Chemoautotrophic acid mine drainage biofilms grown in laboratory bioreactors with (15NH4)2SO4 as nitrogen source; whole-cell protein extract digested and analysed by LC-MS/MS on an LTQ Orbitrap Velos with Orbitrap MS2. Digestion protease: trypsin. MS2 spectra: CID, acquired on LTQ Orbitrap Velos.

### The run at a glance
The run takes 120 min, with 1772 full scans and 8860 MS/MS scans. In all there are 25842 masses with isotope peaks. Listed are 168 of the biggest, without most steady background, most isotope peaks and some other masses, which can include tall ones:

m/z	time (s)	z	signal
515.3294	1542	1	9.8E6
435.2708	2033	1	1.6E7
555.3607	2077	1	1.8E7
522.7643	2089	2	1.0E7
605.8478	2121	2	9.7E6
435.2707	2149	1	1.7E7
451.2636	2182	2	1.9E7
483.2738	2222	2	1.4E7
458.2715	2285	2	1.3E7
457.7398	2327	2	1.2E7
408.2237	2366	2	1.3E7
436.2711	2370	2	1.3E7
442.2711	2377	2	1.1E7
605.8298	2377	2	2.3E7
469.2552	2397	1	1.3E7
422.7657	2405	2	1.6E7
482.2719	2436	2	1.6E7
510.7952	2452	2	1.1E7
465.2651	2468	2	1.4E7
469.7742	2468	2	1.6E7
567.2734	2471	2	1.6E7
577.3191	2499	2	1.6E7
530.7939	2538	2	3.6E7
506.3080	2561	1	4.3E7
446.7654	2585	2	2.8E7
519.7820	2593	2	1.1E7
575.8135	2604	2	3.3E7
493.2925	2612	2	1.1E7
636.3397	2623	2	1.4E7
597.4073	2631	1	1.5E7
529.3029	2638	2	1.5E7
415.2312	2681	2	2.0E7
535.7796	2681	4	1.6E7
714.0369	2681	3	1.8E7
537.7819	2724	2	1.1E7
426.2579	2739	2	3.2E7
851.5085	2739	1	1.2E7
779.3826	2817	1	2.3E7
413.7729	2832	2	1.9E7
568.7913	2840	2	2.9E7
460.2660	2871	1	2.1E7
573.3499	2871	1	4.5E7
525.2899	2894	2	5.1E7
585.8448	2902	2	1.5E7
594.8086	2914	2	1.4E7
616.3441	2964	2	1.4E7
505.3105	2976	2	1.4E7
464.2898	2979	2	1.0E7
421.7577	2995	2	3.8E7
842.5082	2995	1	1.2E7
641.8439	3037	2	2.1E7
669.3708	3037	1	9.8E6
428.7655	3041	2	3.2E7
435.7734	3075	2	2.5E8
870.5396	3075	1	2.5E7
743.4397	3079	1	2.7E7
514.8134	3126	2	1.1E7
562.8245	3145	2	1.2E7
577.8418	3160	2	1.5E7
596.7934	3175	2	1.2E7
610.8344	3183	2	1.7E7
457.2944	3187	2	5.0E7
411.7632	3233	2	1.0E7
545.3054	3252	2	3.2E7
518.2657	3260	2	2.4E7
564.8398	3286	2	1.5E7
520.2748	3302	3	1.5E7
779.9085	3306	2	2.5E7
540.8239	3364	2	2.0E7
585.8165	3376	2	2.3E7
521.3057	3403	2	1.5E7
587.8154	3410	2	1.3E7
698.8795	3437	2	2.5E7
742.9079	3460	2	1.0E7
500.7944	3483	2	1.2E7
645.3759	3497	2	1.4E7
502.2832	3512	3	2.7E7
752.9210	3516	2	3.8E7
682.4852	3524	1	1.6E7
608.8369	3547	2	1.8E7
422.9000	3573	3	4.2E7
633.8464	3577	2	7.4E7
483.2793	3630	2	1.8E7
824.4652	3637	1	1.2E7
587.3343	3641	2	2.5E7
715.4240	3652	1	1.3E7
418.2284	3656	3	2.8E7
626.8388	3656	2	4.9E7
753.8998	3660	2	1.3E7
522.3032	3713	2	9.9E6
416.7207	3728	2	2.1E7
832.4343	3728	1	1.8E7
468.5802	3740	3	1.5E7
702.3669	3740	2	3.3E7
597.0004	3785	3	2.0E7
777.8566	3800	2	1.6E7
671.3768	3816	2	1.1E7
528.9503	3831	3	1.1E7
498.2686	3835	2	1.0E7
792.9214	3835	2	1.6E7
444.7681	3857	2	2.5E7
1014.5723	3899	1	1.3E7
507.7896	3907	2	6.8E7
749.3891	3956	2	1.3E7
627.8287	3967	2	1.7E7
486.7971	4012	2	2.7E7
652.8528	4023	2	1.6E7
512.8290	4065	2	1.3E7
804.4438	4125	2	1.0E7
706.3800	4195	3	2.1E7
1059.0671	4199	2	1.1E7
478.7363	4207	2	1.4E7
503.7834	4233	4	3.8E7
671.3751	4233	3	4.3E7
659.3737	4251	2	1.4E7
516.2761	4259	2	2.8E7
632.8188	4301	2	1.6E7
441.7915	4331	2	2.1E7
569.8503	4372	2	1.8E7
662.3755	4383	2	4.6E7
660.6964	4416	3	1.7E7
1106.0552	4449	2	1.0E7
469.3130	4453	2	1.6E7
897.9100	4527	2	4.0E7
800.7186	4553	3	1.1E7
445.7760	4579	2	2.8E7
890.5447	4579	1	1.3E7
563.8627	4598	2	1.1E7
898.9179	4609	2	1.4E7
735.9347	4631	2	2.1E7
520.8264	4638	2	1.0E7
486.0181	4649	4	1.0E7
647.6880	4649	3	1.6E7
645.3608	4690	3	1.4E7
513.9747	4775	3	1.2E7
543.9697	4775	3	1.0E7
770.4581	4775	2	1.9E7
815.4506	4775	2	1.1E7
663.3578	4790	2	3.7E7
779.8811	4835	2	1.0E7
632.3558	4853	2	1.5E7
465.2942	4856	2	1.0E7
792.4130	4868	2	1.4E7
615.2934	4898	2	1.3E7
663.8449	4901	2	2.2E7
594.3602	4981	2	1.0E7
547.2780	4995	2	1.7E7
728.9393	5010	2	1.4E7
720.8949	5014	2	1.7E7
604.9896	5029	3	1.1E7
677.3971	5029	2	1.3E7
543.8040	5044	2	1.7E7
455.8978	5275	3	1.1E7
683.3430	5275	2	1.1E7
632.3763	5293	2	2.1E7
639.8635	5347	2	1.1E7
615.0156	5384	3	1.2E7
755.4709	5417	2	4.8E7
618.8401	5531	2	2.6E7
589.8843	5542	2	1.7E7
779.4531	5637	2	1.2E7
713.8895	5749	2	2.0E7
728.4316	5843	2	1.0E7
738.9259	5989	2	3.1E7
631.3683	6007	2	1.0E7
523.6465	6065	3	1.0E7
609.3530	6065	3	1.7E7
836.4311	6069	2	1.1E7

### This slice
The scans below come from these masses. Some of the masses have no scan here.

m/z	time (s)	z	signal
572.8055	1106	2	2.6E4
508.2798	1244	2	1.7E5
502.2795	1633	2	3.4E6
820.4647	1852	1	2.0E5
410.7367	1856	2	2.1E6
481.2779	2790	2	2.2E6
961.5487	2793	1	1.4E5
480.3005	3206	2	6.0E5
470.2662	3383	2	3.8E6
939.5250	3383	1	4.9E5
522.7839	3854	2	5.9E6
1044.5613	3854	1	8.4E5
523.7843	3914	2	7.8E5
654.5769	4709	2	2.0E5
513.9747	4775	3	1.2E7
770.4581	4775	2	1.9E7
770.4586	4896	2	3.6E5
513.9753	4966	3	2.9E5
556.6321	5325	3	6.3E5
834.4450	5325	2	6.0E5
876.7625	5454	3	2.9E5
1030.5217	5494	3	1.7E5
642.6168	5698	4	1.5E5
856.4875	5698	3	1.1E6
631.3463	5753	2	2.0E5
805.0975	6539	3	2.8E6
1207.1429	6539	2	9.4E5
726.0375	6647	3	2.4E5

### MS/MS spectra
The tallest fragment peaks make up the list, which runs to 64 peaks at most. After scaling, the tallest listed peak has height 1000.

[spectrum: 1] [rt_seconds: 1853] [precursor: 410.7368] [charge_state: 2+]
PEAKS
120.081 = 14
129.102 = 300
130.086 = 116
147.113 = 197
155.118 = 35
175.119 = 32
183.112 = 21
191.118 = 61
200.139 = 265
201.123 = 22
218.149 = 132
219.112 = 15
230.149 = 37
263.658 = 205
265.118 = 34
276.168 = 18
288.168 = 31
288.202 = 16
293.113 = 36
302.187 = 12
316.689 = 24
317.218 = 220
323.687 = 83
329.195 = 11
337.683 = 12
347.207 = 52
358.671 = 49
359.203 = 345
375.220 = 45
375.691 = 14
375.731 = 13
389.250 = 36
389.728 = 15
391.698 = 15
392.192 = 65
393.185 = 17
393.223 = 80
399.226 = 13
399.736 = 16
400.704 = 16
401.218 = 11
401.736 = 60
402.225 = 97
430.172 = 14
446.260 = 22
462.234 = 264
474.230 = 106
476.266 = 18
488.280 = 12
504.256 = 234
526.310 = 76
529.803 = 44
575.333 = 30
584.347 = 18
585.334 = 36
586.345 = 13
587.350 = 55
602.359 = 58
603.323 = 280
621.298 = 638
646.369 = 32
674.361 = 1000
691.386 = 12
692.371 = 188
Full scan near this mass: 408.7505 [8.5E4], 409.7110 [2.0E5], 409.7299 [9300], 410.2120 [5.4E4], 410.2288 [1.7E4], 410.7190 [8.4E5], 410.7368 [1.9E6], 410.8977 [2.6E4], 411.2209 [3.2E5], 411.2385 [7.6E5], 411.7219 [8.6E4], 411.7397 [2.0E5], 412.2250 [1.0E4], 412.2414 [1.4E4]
Peaks accounted for: 120.081 is imm. F | 129.102 is y1-H2O | 130.086 is y1-NH3 | 147.113 is y1 | 191.118 is a2 | 200.139 is y2-H2O | 201.123 is y2-NH3 | 218.149 is y2 | 219.112 is b2 | 317.218 is y3 | 337.683 is b6^2+ | 401.736 is parent-H2O^2+ | 402.225 is parent-NH3^2+ | 446.260 is y4 | 504.256 is b4 | 575.333 is a5 | 584.347 is y5-H2O | 585.334 is y5-NH3 | 602.359 is y5 | 603.323 is b5 | 646.369 is a6 | 674.361 is b6
Best candidate: AFREVAK [98%]

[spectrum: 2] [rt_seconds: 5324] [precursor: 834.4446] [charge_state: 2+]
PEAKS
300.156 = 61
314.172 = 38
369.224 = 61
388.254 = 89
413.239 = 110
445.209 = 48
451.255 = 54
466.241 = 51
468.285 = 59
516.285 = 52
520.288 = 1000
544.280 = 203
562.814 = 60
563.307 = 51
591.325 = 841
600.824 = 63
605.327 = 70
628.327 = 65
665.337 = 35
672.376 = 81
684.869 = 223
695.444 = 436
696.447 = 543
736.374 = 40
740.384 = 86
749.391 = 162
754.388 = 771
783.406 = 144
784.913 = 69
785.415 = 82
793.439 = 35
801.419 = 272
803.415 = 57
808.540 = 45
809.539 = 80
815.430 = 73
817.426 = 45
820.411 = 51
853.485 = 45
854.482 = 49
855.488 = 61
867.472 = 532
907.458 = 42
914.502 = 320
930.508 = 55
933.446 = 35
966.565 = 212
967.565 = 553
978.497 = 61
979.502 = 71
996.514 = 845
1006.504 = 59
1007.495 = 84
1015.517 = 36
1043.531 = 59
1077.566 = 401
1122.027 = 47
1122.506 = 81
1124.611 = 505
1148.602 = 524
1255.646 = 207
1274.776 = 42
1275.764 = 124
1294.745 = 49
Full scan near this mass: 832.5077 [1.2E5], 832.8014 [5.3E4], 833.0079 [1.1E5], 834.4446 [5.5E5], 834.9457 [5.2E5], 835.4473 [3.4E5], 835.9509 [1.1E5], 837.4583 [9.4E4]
Peaks accounted for: 300.156 is b3 | 314.172 is internal AEL | 413.239 is b4 | 445.209 is internal AELM | 516.285 is a5 | 520.288 is y4 | 544.280 is b5 | 562.814 is y9^2+ | 591.325 is y5 | 628.327 is y10^2+ | 672.376 is b6 | 684.869 is y11^2+ | 736.374 is y6-H2O | 740.384 is y12-H2O^2+ | 749.391 is y12^2+ | 754.388 is y6 | 783.406 is b7-H2O | 784.913 is y13^2+ | 785.415 is y13^2+ iso1 | 801.419 is b7 | 867.472 is y7 | 914.502 is b8 | 978.497 is y8-H2O | 979.502 is y8-H2O iso1 | 996.514 is y8 | 1077.566 is b9 | 1124.611 is y9 | 1148.602 is b10 | 1255.646 is y10
Best candidate: VAELMKELYAPFTR [99%]

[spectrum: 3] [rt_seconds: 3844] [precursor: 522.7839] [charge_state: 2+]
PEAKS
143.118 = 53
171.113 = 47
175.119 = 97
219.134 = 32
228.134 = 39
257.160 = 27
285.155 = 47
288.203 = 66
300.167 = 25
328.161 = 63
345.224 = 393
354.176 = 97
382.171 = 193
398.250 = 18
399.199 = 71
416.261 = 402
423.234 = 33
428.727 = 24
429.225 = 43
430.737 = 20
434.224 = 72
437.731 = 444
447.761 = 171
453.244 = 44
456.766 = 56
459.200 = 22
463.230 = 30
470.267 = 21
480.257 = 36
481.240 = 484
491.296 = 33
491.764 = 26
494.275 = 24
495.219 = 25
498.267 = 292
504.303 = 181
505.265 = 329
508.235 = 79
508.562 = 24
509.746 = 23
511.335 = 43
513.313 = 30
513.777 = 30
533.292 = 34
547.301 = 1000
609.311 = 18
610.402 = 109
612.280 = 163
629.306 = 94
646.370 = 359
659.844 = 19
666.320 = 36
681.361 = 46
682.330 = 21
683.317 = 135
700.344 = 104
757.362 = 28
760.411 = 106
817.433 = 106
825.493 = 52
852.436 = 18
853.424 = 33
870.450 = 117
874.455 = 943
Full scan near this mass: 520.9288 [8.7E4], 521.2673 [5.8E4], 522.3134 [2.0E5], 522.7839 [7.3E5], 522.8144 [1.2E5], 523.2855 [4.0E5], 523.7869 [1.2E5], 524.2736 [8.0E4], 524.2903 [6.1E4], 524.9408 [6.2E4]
Peaks accounted for: 143.118 is a2 | 171.113 is b2 | 175.119 is y1 | 228.134 is b3 | 257.160 is a4 | 285.155 is b4 | 288.203 is y2 | 328.161 is internal GGNV | 345.224 is y3 | 382.171 is b5-NH3 | 398.250 is y4-H2O | 399.199 is b5 | 416.261 is y4 | 437.731 is y9^2+ | 480.257 is b6-H2O | 481.240 is b6-NH3 | 494.275 is y10^2+ | 498.267 is b6 | 513.777 is parent-H2O^2+ | 547.301 is y5 | 612.280 is b7-NH3 | 629.306 is b7 | 646.370 is y6 | 682.330 is b8-H2O | 683.317 is b8-NH3 | 700.344 is b8 | 757.362 is b9 | 760.411 is y7 | 817.433 is y8 | 852.436 is b10-H2O | 853.424 is b10-NH3 | 870.450 is b10 | 874.455 is y9
Best candidate: GIGGNVMAGLR [99%]

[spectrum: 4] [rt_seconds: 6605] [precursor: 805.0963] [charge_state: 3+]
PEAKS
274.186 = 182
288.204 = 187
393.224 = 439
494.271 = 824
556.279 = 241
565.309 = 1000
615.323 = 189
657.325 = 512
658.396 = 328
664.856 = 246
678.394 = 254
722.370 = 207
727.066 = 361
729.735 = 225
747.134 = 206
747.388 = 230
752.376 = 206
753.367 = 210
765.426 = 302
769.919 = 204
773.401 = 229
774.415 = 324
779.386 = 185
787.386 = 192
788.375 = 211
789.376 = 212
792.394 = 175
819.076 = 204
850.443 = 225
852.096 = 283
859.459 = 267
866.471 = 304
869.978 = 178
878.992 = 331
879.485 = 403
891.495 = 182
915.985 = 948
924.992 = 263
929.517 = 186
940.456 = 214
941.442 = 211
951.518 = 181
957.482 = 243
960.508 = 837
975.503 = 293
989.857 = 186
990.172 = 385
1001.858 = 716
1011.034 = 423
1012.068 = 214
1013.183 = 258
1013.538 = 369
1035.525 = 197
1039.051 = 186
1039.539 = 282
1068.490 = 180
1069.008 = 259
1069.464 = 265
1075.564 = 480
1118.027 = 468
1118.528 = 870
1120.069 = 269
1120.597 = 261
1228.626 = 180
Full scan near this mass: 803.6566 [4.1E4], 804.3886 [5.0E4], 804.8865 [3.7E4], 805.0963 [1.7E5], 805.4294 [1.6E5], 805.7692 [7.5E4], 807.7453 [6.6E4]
Peaks accounted for: 393.224 is y3 | 494.271 is y4 | 556.279 is b5 | 565.309 is y5 | 657.325 is b6 | 678.394 is y6 | 765.426 is y7 | 866.471 is y8 | 869.978 is y17-H2O^2+ | 878.992 is y17^2+ | 929.517 is y18^2+ | 940.456 is b9
Best candidate: ICPIETPEGPNIGLITSLATFAR [90%]

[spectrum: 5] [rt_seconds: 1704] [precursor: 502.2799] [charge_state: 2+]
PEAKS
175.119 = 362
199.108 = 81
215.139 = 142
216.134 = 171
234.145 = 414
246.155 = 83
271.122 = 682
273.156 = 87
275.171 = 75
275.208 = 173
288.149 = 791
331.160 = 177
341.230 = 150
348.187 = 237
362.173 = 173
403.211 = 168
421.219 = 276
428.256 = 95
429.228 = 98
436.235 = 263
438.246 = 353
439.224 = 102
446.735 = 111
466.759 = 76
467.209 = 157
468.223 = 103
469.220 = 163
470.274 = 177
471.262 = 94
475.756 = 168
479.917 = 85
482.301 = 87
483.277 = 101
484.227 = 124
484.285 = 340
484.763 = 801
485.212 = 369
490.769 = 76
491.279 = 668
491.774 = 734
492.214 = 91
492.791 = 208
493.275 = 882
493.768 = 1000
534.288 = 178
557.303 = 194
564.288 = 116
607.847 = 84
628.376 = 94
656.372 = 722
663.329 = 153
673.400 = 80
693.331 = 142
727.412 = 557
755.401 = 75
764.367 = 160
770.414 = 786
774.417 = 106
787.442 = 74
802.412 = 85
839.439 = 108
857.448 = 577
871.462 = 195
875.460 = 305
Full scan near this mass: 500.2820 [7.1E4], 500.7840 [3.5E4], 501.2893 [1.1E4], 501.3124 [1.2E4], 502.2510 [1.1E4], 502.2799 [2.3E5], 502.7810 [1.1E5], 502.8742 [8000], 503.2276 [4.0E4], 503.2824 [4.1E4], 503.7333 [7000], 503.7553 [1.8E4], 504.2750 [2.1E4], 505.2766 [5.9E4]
Peaks accounted for: 216.134 is y2-H2O | 234.145 is y2 | 331.160 is y3-NH3 | 341.230 is b3 | 348.187 is y3 | 429.228 is b8^2+ | 466.759 is y8^2+ | 470.274 is b4 | 493.275 is parent-H2O^2+ | 493.768 is parent-NH3^2+ | 534.288 is y5 | 557.303 is b5 | 628.376 is a6 | 656.372 is b6 | 663.329 is y6 | 770.414 is b7 | 802.412 is y7-NH3 | 839.439 is b8-H2O | 857.448 is b8
Best candidate: ALRESVNSK [99%]

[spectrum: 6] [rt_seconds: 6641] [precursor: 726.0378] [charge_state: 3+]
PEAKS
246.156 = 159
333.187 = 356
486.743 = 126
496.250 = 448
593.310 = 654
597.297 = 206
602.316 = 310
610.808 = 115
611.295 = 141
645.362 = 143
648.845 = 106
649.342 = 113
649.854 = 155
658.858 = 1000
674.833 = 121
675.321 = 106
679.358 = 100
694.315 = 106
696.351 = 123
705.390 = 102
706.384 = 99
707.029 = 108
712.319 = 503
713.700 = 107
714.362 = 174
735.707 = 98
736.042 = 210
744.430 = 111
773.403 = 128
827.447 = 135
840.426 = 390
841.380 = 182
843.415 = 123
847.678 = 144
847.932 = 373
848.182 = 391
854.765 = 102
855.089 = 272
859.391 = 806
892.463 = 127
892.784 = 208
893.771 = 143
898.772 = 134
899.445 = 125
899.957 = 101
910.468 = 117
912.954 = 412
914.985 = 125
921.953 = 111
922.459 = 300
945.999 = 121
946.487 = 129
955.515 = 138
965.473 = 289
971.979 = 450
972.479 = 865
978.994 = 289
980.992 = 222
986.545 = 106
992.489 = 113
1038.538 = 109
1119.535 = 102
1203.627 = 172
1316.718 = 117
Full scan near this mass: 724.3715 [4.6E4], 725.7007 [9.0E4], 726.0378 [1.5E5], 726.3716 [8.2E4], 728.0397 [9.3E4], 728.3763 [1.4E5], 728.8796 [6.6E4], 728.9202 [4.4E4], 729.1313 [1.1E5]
Peaks accounted for: 246.156 is y2 | 333.187 is y3 | 486.743 is y8^2+ | 496.250 is y4 | 597.297 is y5 | 610.808 is y10^2+ | 674.833 is y11^2+ | 694.315 is y6-H2O | 696.351 is b7-H2O | 712.319 is y6 | 714.362 is b7 | 827.447 is b8 | 841.380 is y7-H2O | 859.391 is y7 | 922.459 is y16-H2O^2+ | 955.515 is b9 | 971.979 is y17-H2O^2+ | 972.479 is y8 | 980.992 is y17^2+ | 1038.538 is b10-H2O | 1119.535 is y9 | 1203.627 is b11 | 1316.718 is b12
Best candidate: TLVDEGVLQTFLFDTYSAR with an M+1 precursor [99%]

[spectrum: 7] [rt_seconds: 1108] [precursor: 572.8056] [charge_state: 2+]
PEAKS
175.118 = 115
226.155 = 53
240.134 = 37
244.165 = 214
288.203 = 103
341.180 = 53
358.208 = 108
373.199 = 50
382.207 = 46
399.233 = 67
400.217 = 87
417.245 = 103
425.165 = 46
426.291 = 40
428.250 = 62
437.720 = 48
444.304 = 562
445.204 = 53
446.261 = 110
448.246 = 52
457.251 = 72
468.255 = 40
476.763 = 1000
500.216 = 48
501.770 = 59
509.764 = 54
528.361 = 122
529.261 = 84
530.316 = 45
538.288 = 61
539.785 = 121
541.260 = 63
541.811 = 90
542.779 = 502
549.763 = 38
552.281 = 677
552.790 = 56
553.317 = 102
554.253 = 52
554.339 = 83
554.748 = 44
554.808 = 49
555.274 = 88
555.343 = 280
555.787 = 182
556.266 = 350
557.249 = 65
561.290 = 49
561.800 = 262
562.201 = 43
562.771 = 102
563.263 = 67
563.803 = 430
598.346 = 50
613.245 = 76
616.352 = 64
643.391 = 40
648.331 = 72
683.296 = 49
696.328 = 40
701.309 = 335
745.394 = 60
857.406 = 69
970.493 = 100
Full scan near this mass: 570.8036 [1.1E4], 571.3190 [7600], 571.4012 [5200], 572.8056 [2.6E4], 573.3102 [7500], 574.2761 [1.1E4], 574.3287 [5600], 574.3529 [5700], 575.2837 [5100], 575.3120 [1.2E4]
Peaks accounted for: 175.118 is y1 | 288.203 is y2 | 373.199 is y6^2+ | 382.207 is b4-H2O | 400.217 is b4 | 426.291 is y3-H2O | 437.720 is y7^2+ | 444.304 is y3 | 501.770 is y8^2+ | 529.261 is b5 | 563.803 is parent-H2O^2+ | 598.346 is y5-H2O | 616.352 is y5 | 683.296 is b7-H2O | 701.309 is b7 | 745.394 is y6 | 857.406 is b8 | 970.493 is b9
Best candidate: AAKEEGDRIR [99%]

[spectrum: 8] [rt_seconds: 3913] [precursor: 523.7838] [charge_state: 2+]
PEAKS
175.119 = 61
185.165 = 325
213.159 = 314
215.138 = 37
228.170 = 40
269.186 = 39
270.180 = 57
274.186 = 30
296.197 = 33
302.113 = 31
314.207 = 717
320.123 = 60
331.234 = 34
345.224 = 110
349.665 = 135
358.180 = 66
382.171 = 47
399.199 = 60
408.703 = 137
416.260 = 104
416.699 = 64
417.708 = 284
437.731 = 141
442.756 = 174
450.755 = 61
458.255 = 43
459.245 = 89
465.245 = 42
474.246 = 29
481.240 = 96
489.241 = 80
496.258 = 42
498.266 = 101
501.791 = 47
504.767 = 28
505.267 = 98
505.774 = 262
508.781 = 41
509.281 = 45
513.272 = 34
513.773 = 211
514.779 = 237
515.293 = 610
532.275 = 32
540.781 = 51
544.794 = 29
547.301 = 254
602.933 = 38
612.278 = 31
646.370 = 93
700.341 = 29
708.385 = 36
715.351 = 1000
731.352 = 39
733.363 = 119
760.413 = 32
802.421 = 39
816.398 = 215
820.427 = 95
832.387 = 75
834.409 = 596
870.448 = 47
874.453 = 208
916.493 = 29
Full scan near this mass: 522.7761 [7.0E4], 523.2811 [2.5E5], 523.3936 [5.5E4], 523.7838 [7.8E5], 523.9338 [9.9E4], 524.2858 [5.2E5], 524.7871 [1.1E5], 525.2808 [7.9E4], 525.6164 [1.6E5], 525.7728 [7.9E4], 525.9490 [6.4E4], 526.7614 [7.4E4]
Peaks accounted for: 175.119 is y1 | 345.224 is y3 | 382.171 is b5-NH3 | 399.199 is b5 | 416.260 is y4 | 437.731 is y9^2+ | 481.240 is b6-NH3 | 498.266 is b6 | 547.301 is y5 | 612.278 is b7-NH3 | 646.370 is y6 | 700.341 is b8 | 760.413 is y7 | 870.448 is b10 | 874.453 is y9
Best candidate: GIGGNVMAGLR with an M+2 precursor [90%]

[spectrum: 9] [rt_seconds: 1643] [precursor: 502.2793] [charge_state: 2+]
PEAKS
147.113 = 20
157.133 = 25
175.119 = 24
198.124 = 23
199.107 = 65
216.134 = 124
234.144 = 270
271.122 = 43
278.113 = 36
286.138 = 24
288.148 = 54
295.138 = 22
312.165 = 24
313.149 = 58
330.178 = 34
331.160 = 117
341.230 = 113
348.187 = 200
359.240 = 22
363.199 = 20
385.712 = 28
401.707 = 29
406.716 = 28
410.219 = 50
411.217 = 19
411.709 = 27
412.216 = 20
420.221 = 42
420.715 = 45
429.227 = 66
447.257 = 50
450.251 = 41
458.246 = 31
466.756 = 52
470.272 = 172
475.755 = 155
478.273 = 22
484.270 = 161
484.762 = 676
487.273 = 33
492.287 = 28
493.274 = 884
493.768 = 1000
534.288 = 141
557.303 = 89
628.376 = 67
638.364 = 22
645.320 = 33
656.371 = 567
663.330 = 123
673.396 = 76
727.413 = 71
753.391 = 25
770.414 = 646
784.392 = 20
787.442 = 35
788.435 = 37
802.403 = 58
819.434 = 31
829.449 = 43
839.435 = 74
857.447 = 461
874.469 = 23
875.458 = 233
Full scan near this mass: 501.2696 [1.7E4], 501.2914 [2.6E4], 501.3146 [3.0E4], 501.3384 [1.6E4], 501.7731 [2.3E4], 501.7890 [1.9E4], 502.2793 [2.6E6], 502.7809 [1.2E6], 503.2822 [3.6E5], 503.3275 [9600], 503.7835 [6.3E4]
The same precursor as scan 5. Shared peaks include that scan's b7, b8, b8^2+, y2, y3, y5, y6 and y8^2+.
Peaks accounted for: 147.113 is y1 | 157.133 is a2 | 216.134 is y2-H2O | 234.144 is y2 | 330.178 is y3-H2O | 331.160 is y3-NH3 | 341.230 is b3 | 348.187 is y3 | 385.712 is b7^2+ | 401.707 is y7-NH3^2+ | 410.219 is y7^2+ | 420.221 is b8-H2O^2+ | 420.715 is b8-NH3^2+ | 429.227 is b8^2+ | 447.257 is y4 | 458.246 is y8-NH3^2+ | 466.756 is y8^2+ | 470.272 is b4 | 493.274 is parent-H2O^2+ | 493.768 is parent-NH3^2+ | 534.288 is y5 | 557.303 is b5 | 628.376 is a6 | 638.364 is b6-H2O | 645.320 is y6-H2O | 656.371 is b6 | 663.330 is y6 | 753.391 is b7-NH3 | 770.414 is b7 | 802.403 is y7-NH3 | 819.434 is y7 | 829.449 is a8 | 839.435 is b8-H2O | 857.447 is b8
Best candidate: ALRESVNSK [99%]

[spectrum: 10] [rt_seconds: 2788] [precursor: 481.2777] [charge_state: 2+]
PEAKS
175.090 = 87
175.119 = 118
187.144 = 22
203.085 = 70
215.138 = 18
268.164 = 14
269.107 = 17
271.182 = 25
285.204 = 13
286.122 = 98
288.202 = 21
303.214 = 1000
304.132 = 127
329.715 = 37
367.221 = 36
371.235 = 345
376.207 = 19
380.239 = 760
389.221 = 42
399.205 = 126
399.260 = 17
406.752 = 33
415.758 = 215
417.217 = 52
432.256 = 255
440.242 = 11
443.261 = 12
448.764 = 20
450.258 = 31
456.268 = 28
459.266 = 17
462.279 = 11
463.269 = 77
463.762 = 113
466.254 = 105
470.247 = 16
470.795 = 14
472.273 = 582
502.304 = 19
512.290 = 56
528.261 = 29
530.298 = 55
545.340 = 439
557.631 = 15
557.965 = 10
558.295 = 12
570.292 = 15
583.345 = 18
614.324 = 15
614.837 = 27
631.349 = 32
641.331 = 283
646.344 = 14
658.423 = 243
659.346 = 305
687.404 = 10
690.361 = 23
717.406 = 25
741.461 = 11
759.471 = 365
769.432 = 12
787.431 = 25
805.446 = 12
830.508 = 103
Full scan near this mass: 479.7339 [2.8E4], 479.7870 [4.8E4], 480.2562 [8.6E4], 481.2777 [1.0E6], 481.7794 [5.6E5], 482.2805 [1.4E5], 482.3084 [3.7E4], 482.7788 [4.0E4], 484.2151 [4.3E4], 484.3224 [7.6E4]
Peaks accounted for: 175.090 is a2 | 175.119 is y1 | 187.144 is internal TL-CO | 203.085 is b2 | 215.138 is internal TL | 285.204 is y2-H2O | 286.122 is b3-H2O | 303.214 is y2 | 304.132 is b3 | 329.715 is y5^2+ | 371.235 is y6-H2O^2+ | 380.239 is y6^2+ | 389.221 is a4 | 399.205 is b4-H2O | 399.260 is internal ATLL | 406.752 is y7-H2O^2+ | 415.758 is y7^2+ | 417.217 is b4 | 432.256 is y3 | 472.273 is parent-H2O^2+ | 502.304 is a5 | 512.290 is b5-H2O | 530.298 is b5 | 545.340 is y4 | 631.349 is a6 | 641.331 is b6-H2O | 658.423 is y5 | 659.346 is b6 | 741.461 is y6-H2O | 759.471 is y6 | 769.432 is b7-H2O | 787.431 is b7 | 830.508 is y7
Best candidate: MATLLEKR [99%]

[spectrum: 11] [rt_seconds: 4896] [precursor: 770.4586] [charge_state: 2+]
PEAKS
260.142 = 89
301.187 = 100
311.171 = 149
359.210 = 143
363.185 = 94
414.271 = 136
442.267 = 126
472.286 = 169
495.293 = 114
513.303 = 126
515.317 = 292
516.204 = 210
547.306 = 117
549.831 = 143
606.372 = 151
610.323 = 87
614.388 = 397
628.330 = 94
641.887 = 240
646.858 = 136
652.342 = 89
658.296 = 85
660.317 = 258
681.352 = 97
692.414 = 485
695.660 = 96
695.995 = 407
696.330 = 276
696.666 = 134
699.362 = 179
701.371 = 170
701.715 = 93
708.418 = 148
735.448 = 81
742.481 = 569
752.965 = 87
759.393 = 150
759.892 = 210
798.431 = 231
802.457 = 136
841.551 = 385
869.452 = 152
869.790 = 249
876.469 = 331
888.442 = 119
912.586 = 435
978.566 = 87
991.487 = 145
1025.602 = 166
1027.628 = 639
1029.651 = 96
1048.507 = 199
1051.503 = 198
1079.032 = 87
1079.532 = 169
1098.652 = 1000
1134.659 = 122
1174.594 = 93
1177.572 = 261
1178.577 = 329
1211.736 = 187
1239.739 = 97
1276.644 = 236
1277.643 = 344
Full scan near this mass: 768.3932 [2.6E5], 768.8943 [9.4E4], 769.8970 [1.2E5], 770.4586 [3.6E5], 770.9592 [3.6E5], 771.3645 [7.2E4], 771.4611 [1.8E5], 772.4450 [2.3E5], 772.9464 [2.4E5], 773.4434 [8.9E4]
Peaks accounted for: 301.187 is y3 | 311.171 is b4-H2O | 414.271 is y4 | 442.267 is b5 | 495.293 is b6-H2O | 513.303 is b6 | 515.317 is y5 | 549.831 is y11^2+ | 606.372 is y12^2+ | 610.323 is b7-H2O | 614.388 is y6 | 628.330 is b7 | 641.887 is y13^2+ | 681.352 is b8-H2O | 692.414 is y14^2+ | 699.362 is b8 | 742.481 is y7 | 798.431 is b9 | 841.551 is y8 | 912.586 is y9 | 1025.602 is b11 | 1098.652 is y11 | 1211.736 is y12 | 1239.739 is b13
Best candidate: GVTALADAVKVTLGPK [99%]

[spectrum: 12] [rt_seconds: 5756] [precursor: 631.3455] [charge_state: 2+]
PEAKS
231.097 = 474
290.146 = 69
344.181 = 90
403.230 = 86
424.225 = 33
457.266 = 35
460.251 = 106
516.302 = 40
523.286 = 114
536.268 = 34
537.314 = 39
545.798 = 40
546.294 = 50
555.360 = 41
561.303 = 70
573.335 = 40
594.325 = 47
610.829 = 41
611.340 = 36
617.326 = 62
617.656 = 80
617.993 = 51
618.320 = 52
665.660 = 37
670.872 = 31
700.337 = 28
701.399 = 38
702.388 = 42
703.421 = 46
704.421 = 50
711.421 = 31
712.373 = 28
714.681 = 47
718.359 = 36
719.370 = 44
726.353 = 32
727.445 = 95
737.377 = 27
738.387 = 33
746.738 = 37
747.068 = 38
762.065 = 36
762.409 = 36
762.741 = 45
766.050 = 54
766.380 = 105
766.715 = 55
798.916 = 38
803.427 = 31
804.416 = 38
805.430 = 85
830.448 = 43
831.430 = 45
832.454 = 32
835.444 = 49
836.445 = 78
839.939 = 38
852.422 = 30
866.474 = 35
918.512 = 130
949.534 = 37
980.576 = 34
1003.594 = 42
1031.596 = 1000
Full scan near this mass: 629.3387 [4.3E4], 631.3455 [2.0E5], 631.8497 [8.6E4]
Peaks accounted for: 231.097 is y2 | 344.181 is y3 | 457.266 is y4 | 516.302 is b9^2+ | 561.303 is b5 | 805.430 is b7 | 918.512 is b8 | 1031.596 is b9
Best candidate: KADFVMILLPD [55%]

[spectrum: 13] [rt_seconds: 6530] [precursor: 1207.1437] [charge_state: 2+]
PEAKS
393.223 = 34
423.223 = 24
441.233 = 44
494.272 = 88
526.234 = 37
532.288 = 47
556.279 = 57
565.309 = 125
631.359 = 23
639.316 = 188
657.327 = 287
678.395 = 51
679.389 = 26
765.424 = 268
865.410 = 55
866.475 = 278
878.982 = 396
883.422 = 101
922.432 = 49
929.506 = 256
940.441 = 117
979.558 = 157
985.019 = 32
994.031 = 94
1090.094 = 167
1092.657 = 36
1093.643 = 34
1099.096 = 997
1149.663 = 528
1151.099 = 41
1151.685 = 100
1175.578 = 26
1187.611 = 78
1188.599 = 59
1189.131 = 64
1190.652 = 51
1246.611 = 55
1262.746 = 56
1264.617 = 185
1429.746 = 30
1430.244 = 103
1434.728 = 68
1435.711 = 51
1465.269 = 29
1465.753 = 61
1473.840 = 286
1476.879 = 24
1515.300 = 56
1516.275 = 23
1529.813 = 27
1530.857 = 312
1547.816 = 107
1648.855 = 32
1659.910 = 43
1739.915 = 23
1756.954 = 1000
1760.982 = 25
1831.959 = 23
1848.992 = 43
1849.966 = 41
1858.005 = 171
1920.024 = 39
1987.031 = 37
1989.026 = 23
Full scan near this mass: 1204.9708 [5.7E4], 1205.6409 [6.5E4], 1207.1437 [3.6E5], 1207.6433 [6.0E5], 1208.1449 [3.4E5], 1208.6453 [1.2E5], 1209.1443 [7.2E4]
The same neutral mass as scan 4, at another charge. Recurring here: scan 4's y3, y4, y5, y6, y7, y8, y17^2+ and y18^2+.
Peaks accounted for: 393.223 is y3 | 441.233 is internal PIET | 494.272 is y4 | 556.279 is b5 | 565.309 is y5 | 639.316 is b6-H2O | 657.327 is b6 | 678.395 is y6 | 765.424 is y7 | 865.410 is b8-H2O | 866.475 is y8 | 878.982 is y17^2+ | 883.422 is b8 | 922.432 is b9-H2O | 929.506 is y18^2+ | 940.441 is b9 | 979.558 is y9 | 985.019 is y19-H2O^2+ | 994.031 is y19^2+ | 1090.094 is y21-H2O^2+ | 1099.096 is y21^2+ | 1149.663 is y11 | 1246.611 is b12-H2O | 1262.746 is y12 | 1264.617 is b12 | 1434.728 is b14 | 1473.840 is y14 | 1529.813 is b15-H2O | 1530.857 is y15 | 1547.816 is b15 | 1648.855 is b16 | 1659.910 is y16 | 1739.915 is y17-NH3 | 1756.954 is y17 | 1831.959 is b18-NH3 | 1848.992 is b18 | 1858.005 is y18 | 1920.024 is b19 | 1987.031 is y19
Best candidate: ICPIETPEGPNIGLITSLATFAR [99%]

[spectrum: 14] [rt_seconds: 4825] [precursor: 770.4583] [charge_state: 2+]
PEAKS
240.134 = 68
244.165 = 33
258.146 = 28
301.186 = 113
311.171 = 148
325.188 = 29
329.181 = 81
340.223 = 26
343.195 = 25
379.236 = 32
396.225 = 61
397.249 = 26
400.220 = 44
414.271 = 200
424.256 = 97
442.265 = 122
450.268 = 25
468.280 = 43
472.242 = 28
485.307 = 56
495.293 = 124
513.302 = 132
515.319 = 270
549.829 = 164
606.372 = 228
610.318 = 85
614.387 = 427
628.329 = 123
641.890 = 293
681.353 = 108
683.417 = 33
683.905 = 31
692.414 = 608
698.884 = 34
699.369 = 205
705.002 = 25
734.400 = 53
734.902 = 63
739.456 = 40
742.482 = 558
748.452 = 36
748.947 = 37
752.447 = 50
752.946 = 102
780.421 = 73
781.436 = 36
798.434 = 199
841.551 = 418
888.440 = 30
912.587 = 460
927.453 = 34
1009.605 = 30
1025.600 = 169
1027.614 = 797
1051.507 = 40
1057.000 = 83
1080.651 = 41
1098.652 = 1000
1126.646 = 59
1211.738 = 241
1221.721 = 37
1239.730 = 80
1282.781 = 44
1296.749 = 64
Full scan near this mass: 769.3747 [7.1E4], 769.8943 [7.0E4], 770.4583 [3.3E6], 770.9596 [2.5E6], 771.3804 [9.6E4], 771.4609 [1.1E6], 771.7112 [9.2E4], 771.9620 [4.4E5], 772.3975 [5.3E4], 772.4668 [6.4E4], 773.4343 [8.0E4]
Same precursor as scan 11. Shared peaks include scan 11's y8, y9, y11, y11^2+, y12, y12^2+, y13^2+ and y14^2+.
Peaks accounted for: 240.134 is b3-H2O | 244.165 is y2 | 258.146 is b3 | 301.186 is y3 | 311.171 is b4-H2O | 329.181 is b4 | 414.271 is y4 | 424.256 is b5-H2O | 442.265 is b5 | 485.307 is a6 | 495.293 is b6-H2O | 513.302 is b6 | 515.319 is y5 | 549.829 is y11^2+ | 606.372 is y12^2+ | 610.318 is b7-H2O | 614.387 is y6 | 628.329 is b7 | 641.890 is y13^2+ | 681.353 is b8-H2O | 683.905 is y14-NH3^2+ | 692.414 is y14^2+ | 699.369 is b8 | 742.482 is y7 | 780.421 is b9-H2O | 798.434 is b9 | 841.551 is y8 | 912.587 is y9 | 1009.605 is y10-H2O | 1025.600 is b11 | 1027.614 is y10 | 1080.651 is y11-H2O | 1098.652 is y11 | 1126.646 is b12 | 1211.738 is y12 | 1221.721 is b13-H2O | 1239.730 is b13 | 1282.781 is y13 | 1296.749 is b14
Best candidate: GVTALADAVKVTLGPK [99%]

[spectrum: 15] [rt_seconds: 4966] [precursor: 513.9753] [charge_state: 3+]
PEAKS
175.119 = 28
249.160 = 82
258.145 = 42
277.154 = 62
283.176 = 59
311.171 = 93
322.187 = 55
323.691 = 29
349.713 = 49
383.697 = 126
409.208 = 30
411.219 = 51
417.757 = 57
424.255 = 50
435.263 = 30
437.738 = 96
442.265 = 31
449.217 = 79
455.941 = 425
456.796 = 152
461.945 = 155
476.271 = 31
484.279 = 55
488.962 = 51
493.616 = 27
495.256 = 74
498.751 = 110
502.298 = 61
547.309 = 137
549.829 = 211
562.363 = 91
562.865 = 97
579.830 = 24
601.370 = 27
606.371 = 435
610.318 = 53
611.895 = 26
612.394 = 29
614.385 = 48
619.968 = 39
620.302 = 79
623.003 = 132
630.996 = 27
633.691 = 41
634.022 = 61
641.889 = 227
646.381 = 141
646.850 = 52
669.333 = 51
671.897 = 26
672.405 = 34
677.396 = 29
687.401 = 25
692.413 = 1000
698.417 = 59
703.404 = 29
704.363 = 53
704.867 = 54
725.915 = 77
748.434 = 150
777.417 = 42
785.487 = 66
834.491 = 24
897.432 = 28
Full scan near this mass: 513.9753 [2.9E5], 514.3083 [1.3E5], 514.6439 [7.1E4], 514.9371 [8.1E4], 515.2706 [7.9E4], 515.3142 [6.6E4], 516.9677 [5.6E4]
Same neutral mass as scan 11, at another charge. Recurring here: scan 11's b5, y6, y11^2+, y12^2+, y13^2+ and y14^2+.
Peaks accounted for: 249.160 is y5-H2O^2+ | 258.145 is b3 | 283.176 is y3-H2O | 311.171 is b4-H2O | 424.255 is b5-H2O | 442.265 is b5 | 456.796 is y9^2+ | 461.945 is y14^3+ | 549.829 is y11^2+ | 606.371 is y12^2+ | 610.318 is b7-H2O | 614.385 is y6 | 641.889 is y13^2+ | 692.413 is y14^2+
Best candidate: GVTALADAVKVTLGPK [90%]

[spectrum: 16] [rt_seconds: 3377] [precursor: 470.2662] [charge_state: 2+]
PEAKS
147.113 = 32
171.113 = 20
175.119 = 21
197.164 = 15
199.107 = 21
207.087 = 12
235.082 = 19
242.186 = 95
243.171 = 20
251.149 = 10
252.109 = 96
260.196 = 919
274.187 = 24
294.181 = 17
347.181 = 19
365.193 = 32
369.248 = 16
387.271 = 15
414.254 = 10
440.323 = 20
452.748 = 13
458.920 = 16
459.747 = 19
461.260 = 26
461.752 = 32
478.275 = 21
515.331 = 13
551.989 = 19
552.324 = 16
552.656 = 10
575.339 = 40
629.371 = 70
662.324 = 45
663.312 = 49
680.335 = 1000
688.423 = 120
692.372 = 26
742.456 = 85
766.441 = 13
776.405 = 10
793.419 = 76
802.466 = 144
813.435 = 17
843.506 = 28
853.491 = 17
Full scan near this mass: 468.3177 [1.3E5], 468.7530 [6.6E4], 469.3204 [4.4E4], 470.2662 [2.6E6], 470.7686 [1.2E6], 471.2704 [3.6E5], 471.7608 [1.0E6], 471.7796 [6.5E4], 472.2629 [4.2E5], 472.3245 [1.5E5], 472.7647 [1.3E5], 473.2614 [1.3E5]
Peaks accounted for: 147.113 is y1 | 235.082 is b2-NH3 | 242.186 is y2-H2O | 243.171 is y2-NH3 | 252.109 is b2 | 260.196 is y2 | 347.181 is b3-H2O | 365.193 is b3 | 461.260 is parent-H2O^2+ | 461.752 is parent-NH3^2+ | 478.275 is b4 | 575.339 is y5 | 662.324 is b6-H2O | 663.312 is b6-NH3 | 680.335 is b6 | 688.423 is y6 | 793.419 is b7 | 802.466 is y7
Best candidate: HNLLSDIK [99%]

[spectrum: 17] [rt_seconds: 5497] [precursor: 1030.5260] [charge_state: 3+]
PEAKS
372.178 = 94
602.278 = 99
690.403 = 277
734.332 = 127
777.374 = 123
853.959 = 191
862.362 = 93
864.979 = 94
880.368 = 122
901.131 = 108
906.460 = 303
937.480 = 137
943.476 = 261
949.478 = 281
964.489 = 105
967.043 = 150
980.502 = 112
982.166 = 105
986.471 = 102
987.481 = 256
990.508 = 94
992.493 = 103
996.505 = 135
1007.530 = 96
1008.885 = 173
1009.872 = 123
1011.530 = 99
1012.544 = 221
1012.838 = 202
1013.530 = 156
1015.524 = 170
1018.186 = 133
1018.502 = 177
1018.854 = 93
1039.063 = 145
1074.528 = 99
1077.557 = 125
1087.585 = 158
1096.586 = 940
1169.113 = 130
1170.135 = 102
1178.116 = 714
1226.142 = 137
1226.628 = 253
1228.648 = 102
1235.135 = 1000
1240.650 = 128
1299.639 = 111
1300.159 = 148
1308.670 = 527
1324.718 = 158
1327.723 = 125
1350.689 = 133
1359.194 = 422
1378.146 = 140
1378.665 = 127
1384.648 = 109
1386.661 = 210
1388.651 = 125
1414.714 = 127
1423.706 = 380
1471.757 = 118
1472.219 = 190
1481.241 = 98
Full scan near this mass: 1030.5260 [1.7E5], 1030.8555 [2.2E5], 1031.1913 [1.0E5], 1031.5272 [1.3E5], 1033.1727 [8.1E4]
Peaks accounted for: 372.178 is b3 | 602.278 is b5-H2O | 734.332 is b6 | 853.959 is y14^2+ | 880.368 is b7-NH3 | 906.460 is y23^3+ | 949.478 is y24^3+ | 967.043 is y16^2+ | 992.493 is y25^3+ | 1039.063 is y18^2+ | 1087.585 is y19-H2O^2+ | 1096.586 is y19^2+ | 1169.113 is y20-H2O^2+ | 1178.116 is y20^2+ | 1226.628 is y21-NH3^2+ | 1235.135 is y21^2+ | 1300.159 is y22-NH3^2+ | 1308.670 is y22^2+ | 1327.723 is y11 | 1350.689 is y23-NH3^2+ | 1359.194 is y23^2+ | 1386.661 is b23^2+ | 1414.714 is y24-H2O^2+ | 1423.706 is y24^2+
Best candidate: LEETFNYDGSLLHEIYFESLKKDGLK with an M+1 precursor [90%]

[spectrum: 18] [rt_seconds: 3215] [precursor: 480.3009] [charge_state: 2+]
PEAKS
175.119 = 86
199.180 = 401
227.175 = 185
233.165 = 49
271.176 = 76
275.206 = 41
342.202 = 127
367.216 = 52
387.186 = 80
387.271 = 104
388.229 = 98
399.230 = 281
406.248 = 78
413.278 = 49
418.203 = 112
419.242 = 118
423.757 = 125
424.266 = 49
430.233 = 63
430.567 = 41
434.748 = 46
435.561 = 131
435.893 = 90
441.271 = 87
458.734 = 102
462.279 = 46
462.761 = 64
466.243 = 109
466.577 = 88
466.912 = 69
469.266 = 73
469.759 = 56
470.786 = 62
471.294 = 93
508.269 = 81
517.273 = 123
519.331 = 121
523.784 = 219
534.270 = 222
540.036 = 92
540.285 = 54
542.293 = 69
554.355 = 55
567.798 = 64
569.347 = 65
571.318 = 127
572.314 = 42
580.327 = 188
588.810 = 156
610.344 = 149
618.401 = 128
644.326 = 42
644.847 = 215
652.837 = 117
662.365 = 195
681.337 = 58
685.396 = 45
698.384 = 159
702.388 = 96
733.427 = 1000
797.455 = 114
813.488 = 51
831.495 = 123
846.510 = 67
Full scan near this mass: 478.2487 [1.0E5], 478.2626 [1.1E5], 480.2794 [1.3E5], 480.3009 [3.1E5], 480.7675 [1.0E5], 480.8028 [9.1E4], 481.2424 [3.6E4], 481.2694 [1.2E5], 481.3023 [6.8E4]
Peaks accounted for: -
Best candidate: unknown

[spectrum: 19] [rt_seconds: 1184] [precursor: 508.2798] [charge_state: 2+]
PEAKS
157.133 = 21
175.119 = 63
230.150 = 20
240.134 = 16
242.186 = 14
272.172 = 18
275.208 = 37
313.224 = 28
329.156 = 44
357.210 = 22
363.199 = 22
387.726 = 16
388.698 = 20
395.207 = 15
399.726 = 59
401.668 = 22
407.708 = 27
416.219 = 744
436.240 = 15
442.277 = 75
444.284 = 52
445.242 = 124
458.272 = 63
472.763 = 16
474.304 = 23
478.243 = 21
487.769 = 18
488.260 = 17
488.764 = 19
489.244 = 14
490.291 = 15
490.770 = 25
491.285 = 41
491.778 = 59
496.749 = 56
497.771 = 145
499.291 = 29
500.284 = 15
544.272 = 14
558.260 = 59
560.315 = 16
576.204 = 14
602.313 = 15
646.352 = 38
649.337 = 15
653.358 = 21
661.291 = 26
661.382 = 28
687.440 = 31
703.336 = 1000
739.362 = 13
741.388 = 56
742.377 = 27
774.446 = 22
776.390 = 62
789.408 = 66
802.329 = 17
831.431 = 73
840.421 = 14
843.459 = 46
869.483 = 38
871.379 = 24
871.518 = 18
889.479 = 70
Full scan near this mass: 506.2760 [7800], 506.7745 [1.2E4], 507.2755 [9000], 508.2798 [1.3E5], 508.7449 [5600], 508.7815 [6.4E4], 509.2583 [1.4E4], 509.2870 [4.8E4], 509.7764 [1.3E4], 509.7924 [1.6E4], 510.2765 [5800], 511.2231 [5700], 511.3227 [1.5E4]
Peaks accounted for: -
Best candidate: unknown

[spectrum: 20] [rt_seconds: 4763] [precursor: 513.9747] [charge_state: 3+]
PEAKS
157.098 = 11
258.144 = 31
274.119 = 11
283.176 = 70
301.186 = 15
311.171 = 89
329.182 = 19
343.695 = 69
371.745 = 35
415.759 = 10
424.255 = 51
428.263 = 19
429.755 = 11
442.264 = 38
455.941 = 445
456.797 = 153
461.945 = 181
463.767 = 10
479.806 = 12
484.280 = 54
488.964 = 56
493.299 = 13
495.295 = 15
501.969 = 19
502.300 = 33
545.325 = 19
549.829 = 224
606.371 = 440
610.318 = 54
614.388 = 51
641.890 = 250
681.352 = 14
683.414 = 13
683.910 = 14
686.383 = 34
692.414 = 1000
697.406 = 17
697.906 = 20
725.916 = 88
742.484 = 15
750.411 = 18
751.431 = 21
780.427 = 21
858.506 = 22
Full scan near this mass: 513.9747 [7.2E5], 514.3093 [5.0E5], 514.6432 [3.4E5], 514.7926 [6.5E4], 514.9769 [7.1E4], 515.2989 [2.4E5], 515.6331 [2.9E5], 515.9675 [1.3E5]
Same neutral mass as scan 14, at another charge. Shared peaks include that scan's b5, y3, y6, y7, y11^2+, y12^2+, y13^2+ and y14^2+.
Peaks accounted for: 157.098 is b2 | 258.144 is b3 | 283.176 is y3-H2O | 301.186 is y3 | 311.171 is b4-H2O | 329.182 is b4 | 371.745 is y7^2+ | 424.255 is b5-H2O | 428.263 is y13^3+ | 442.264 is b5 | 456.797 is y9^2+ | 461.945 is y14^3+ | 463.767 is b10^2+ | 495.295 is b6-H2O | 549.829 is y11^2+ | 606.371 is y12^2+ | 610.318 is b7-H2O | 614.388 is y6 | 641.890 is y13^2+ | 681.352 is b8-H2O | 683.414 is y14-H2O^2+ | 683.910 is y14-H2O^2+ iso1 | 692.414 is y14^2+ | 697.406 is b15^2+ | 697.906 is b15^2+ iso1 | 742.484 is y7 | 780.427 is b9-H2O
Best candidate: GVTALADAVKVTLGPK [99%]

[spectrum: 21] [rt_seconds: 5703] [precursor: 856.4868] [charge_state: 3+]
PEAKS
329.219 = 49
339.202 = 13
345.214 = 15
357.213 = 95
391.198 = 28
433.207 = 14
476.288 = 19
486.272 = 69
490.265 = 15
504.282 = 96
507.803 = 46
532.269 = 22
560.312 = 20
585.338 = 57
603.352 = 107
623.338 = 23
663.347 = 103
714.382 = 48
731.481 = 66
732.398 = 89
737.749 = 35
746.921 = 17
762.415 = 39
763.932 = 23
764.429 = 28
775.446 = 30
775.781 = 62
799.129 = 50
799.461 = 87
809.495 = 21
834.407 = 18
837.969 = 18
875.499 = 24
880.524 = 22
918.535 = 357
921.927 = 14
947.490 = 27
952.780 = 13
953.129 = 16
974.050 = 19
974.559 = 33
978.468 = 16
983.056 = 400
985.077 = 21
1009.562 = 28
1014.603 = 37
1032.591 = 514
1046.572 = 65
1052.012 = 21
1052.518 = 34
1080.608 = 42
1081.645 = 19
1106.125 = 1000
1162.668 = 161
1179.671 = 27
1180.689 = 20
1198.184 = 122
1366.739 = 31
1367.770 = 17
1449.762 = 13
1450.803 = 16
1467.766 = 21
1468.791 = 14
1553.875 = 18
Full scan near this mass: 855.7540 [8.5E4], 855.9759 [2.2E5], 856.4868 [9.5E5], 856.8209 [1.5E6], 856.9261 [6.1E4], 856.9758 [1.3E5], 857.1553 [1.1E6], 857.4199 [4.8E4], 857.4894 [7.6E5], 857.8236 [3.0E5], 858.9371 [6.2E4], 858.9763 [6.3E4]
Peaks accounted for: 329.219 is a4 | 339.202 is b4-H2O | 357.213 is b4 | 476.288 is a5 | 486.272 is b5-H2O | 504.282 is b5 | 507.803 is y9^2+ | 585.338 is b6-H2O | 603.352 is b6 | 714.382 is b7-H2O | 731.481 is y6 | 732.398 is b7 | 763.932 is y15^2+ | 764.429 is y15^2+ iso1 | 775.446 is y22^3+ | 775.781 is y22^3+ iso1 | 799.129 is y23^3+ | 799.461 is y23^3+ iso1 | 918.535 is y18^2+ | 974.050 is y19-H2O^2+ | 974.559 is y19-H2O^2+ iso1 | 983.056 is y19^2+ | 1014.603 is y9 | 1032.591 is y20^2+ | 1080.608 is b11-H2O | 1106.125 is y21^2+ | 1162.668 is y22^2+ | 1198.184 is y23^2+
Best candidate: TAAIFVEPVLGEGGVIPADPVFLKK [90%]

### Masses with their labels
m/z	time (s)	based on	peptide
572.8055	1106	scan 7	AAKEEGDRIR
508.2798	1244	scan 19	unlabelled
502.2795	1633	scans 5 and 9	ALRESVNSK
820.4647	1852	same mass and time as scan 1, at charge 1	AFREVAK
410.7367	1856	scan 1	AFREVAK
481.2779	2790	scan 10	MATLLEKR
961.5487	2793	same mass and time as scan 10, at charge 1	MATLLEKR
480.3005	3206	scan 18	unlabelled
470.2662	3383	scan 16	HNLLSDIK
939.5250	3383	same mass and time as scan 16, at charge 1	HNLLSDIK
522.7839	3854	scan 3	GIGGNVMAGLR
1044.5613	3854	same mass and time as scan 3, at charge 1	GIGGNVMAGLR
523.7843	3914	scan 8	GIGGNVMAGLR with an M+2 precursor
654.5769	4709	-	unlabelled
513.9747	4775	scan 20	GVTALADAVKVTLGPK
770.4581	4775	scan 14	GVTALADAVKVTLGPK
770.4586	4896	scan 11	GVTALADAVKVTLGPK
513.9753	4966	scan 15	GVTALADAVKVTLGPK
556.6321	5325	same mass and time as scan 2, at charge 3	VAELMKELYAPFTR
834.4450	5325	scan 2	VAELMKELYAPFTR
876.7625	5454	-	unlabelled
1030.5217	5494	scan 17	LEETFNYDGSLLHEIYFESLKKDGLK with an M+1 precursor
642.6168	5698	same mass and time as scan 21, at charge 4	TAAIFVEPVLGEGGVIPADPVFLKK
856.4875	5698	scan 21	TAAIFVEPVLGEGGVIPADPVFLKK
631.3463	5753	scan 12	KADFVMILLPD (uncertain)
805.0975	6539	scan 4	ICPIETPEGPNIGLITSLATFAR
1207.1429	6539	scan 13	ICPIETPEGPNIGLITSLATFAR
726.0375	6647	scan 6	TLVDEGVLQTFLFDTYSAR with an M+1 precursor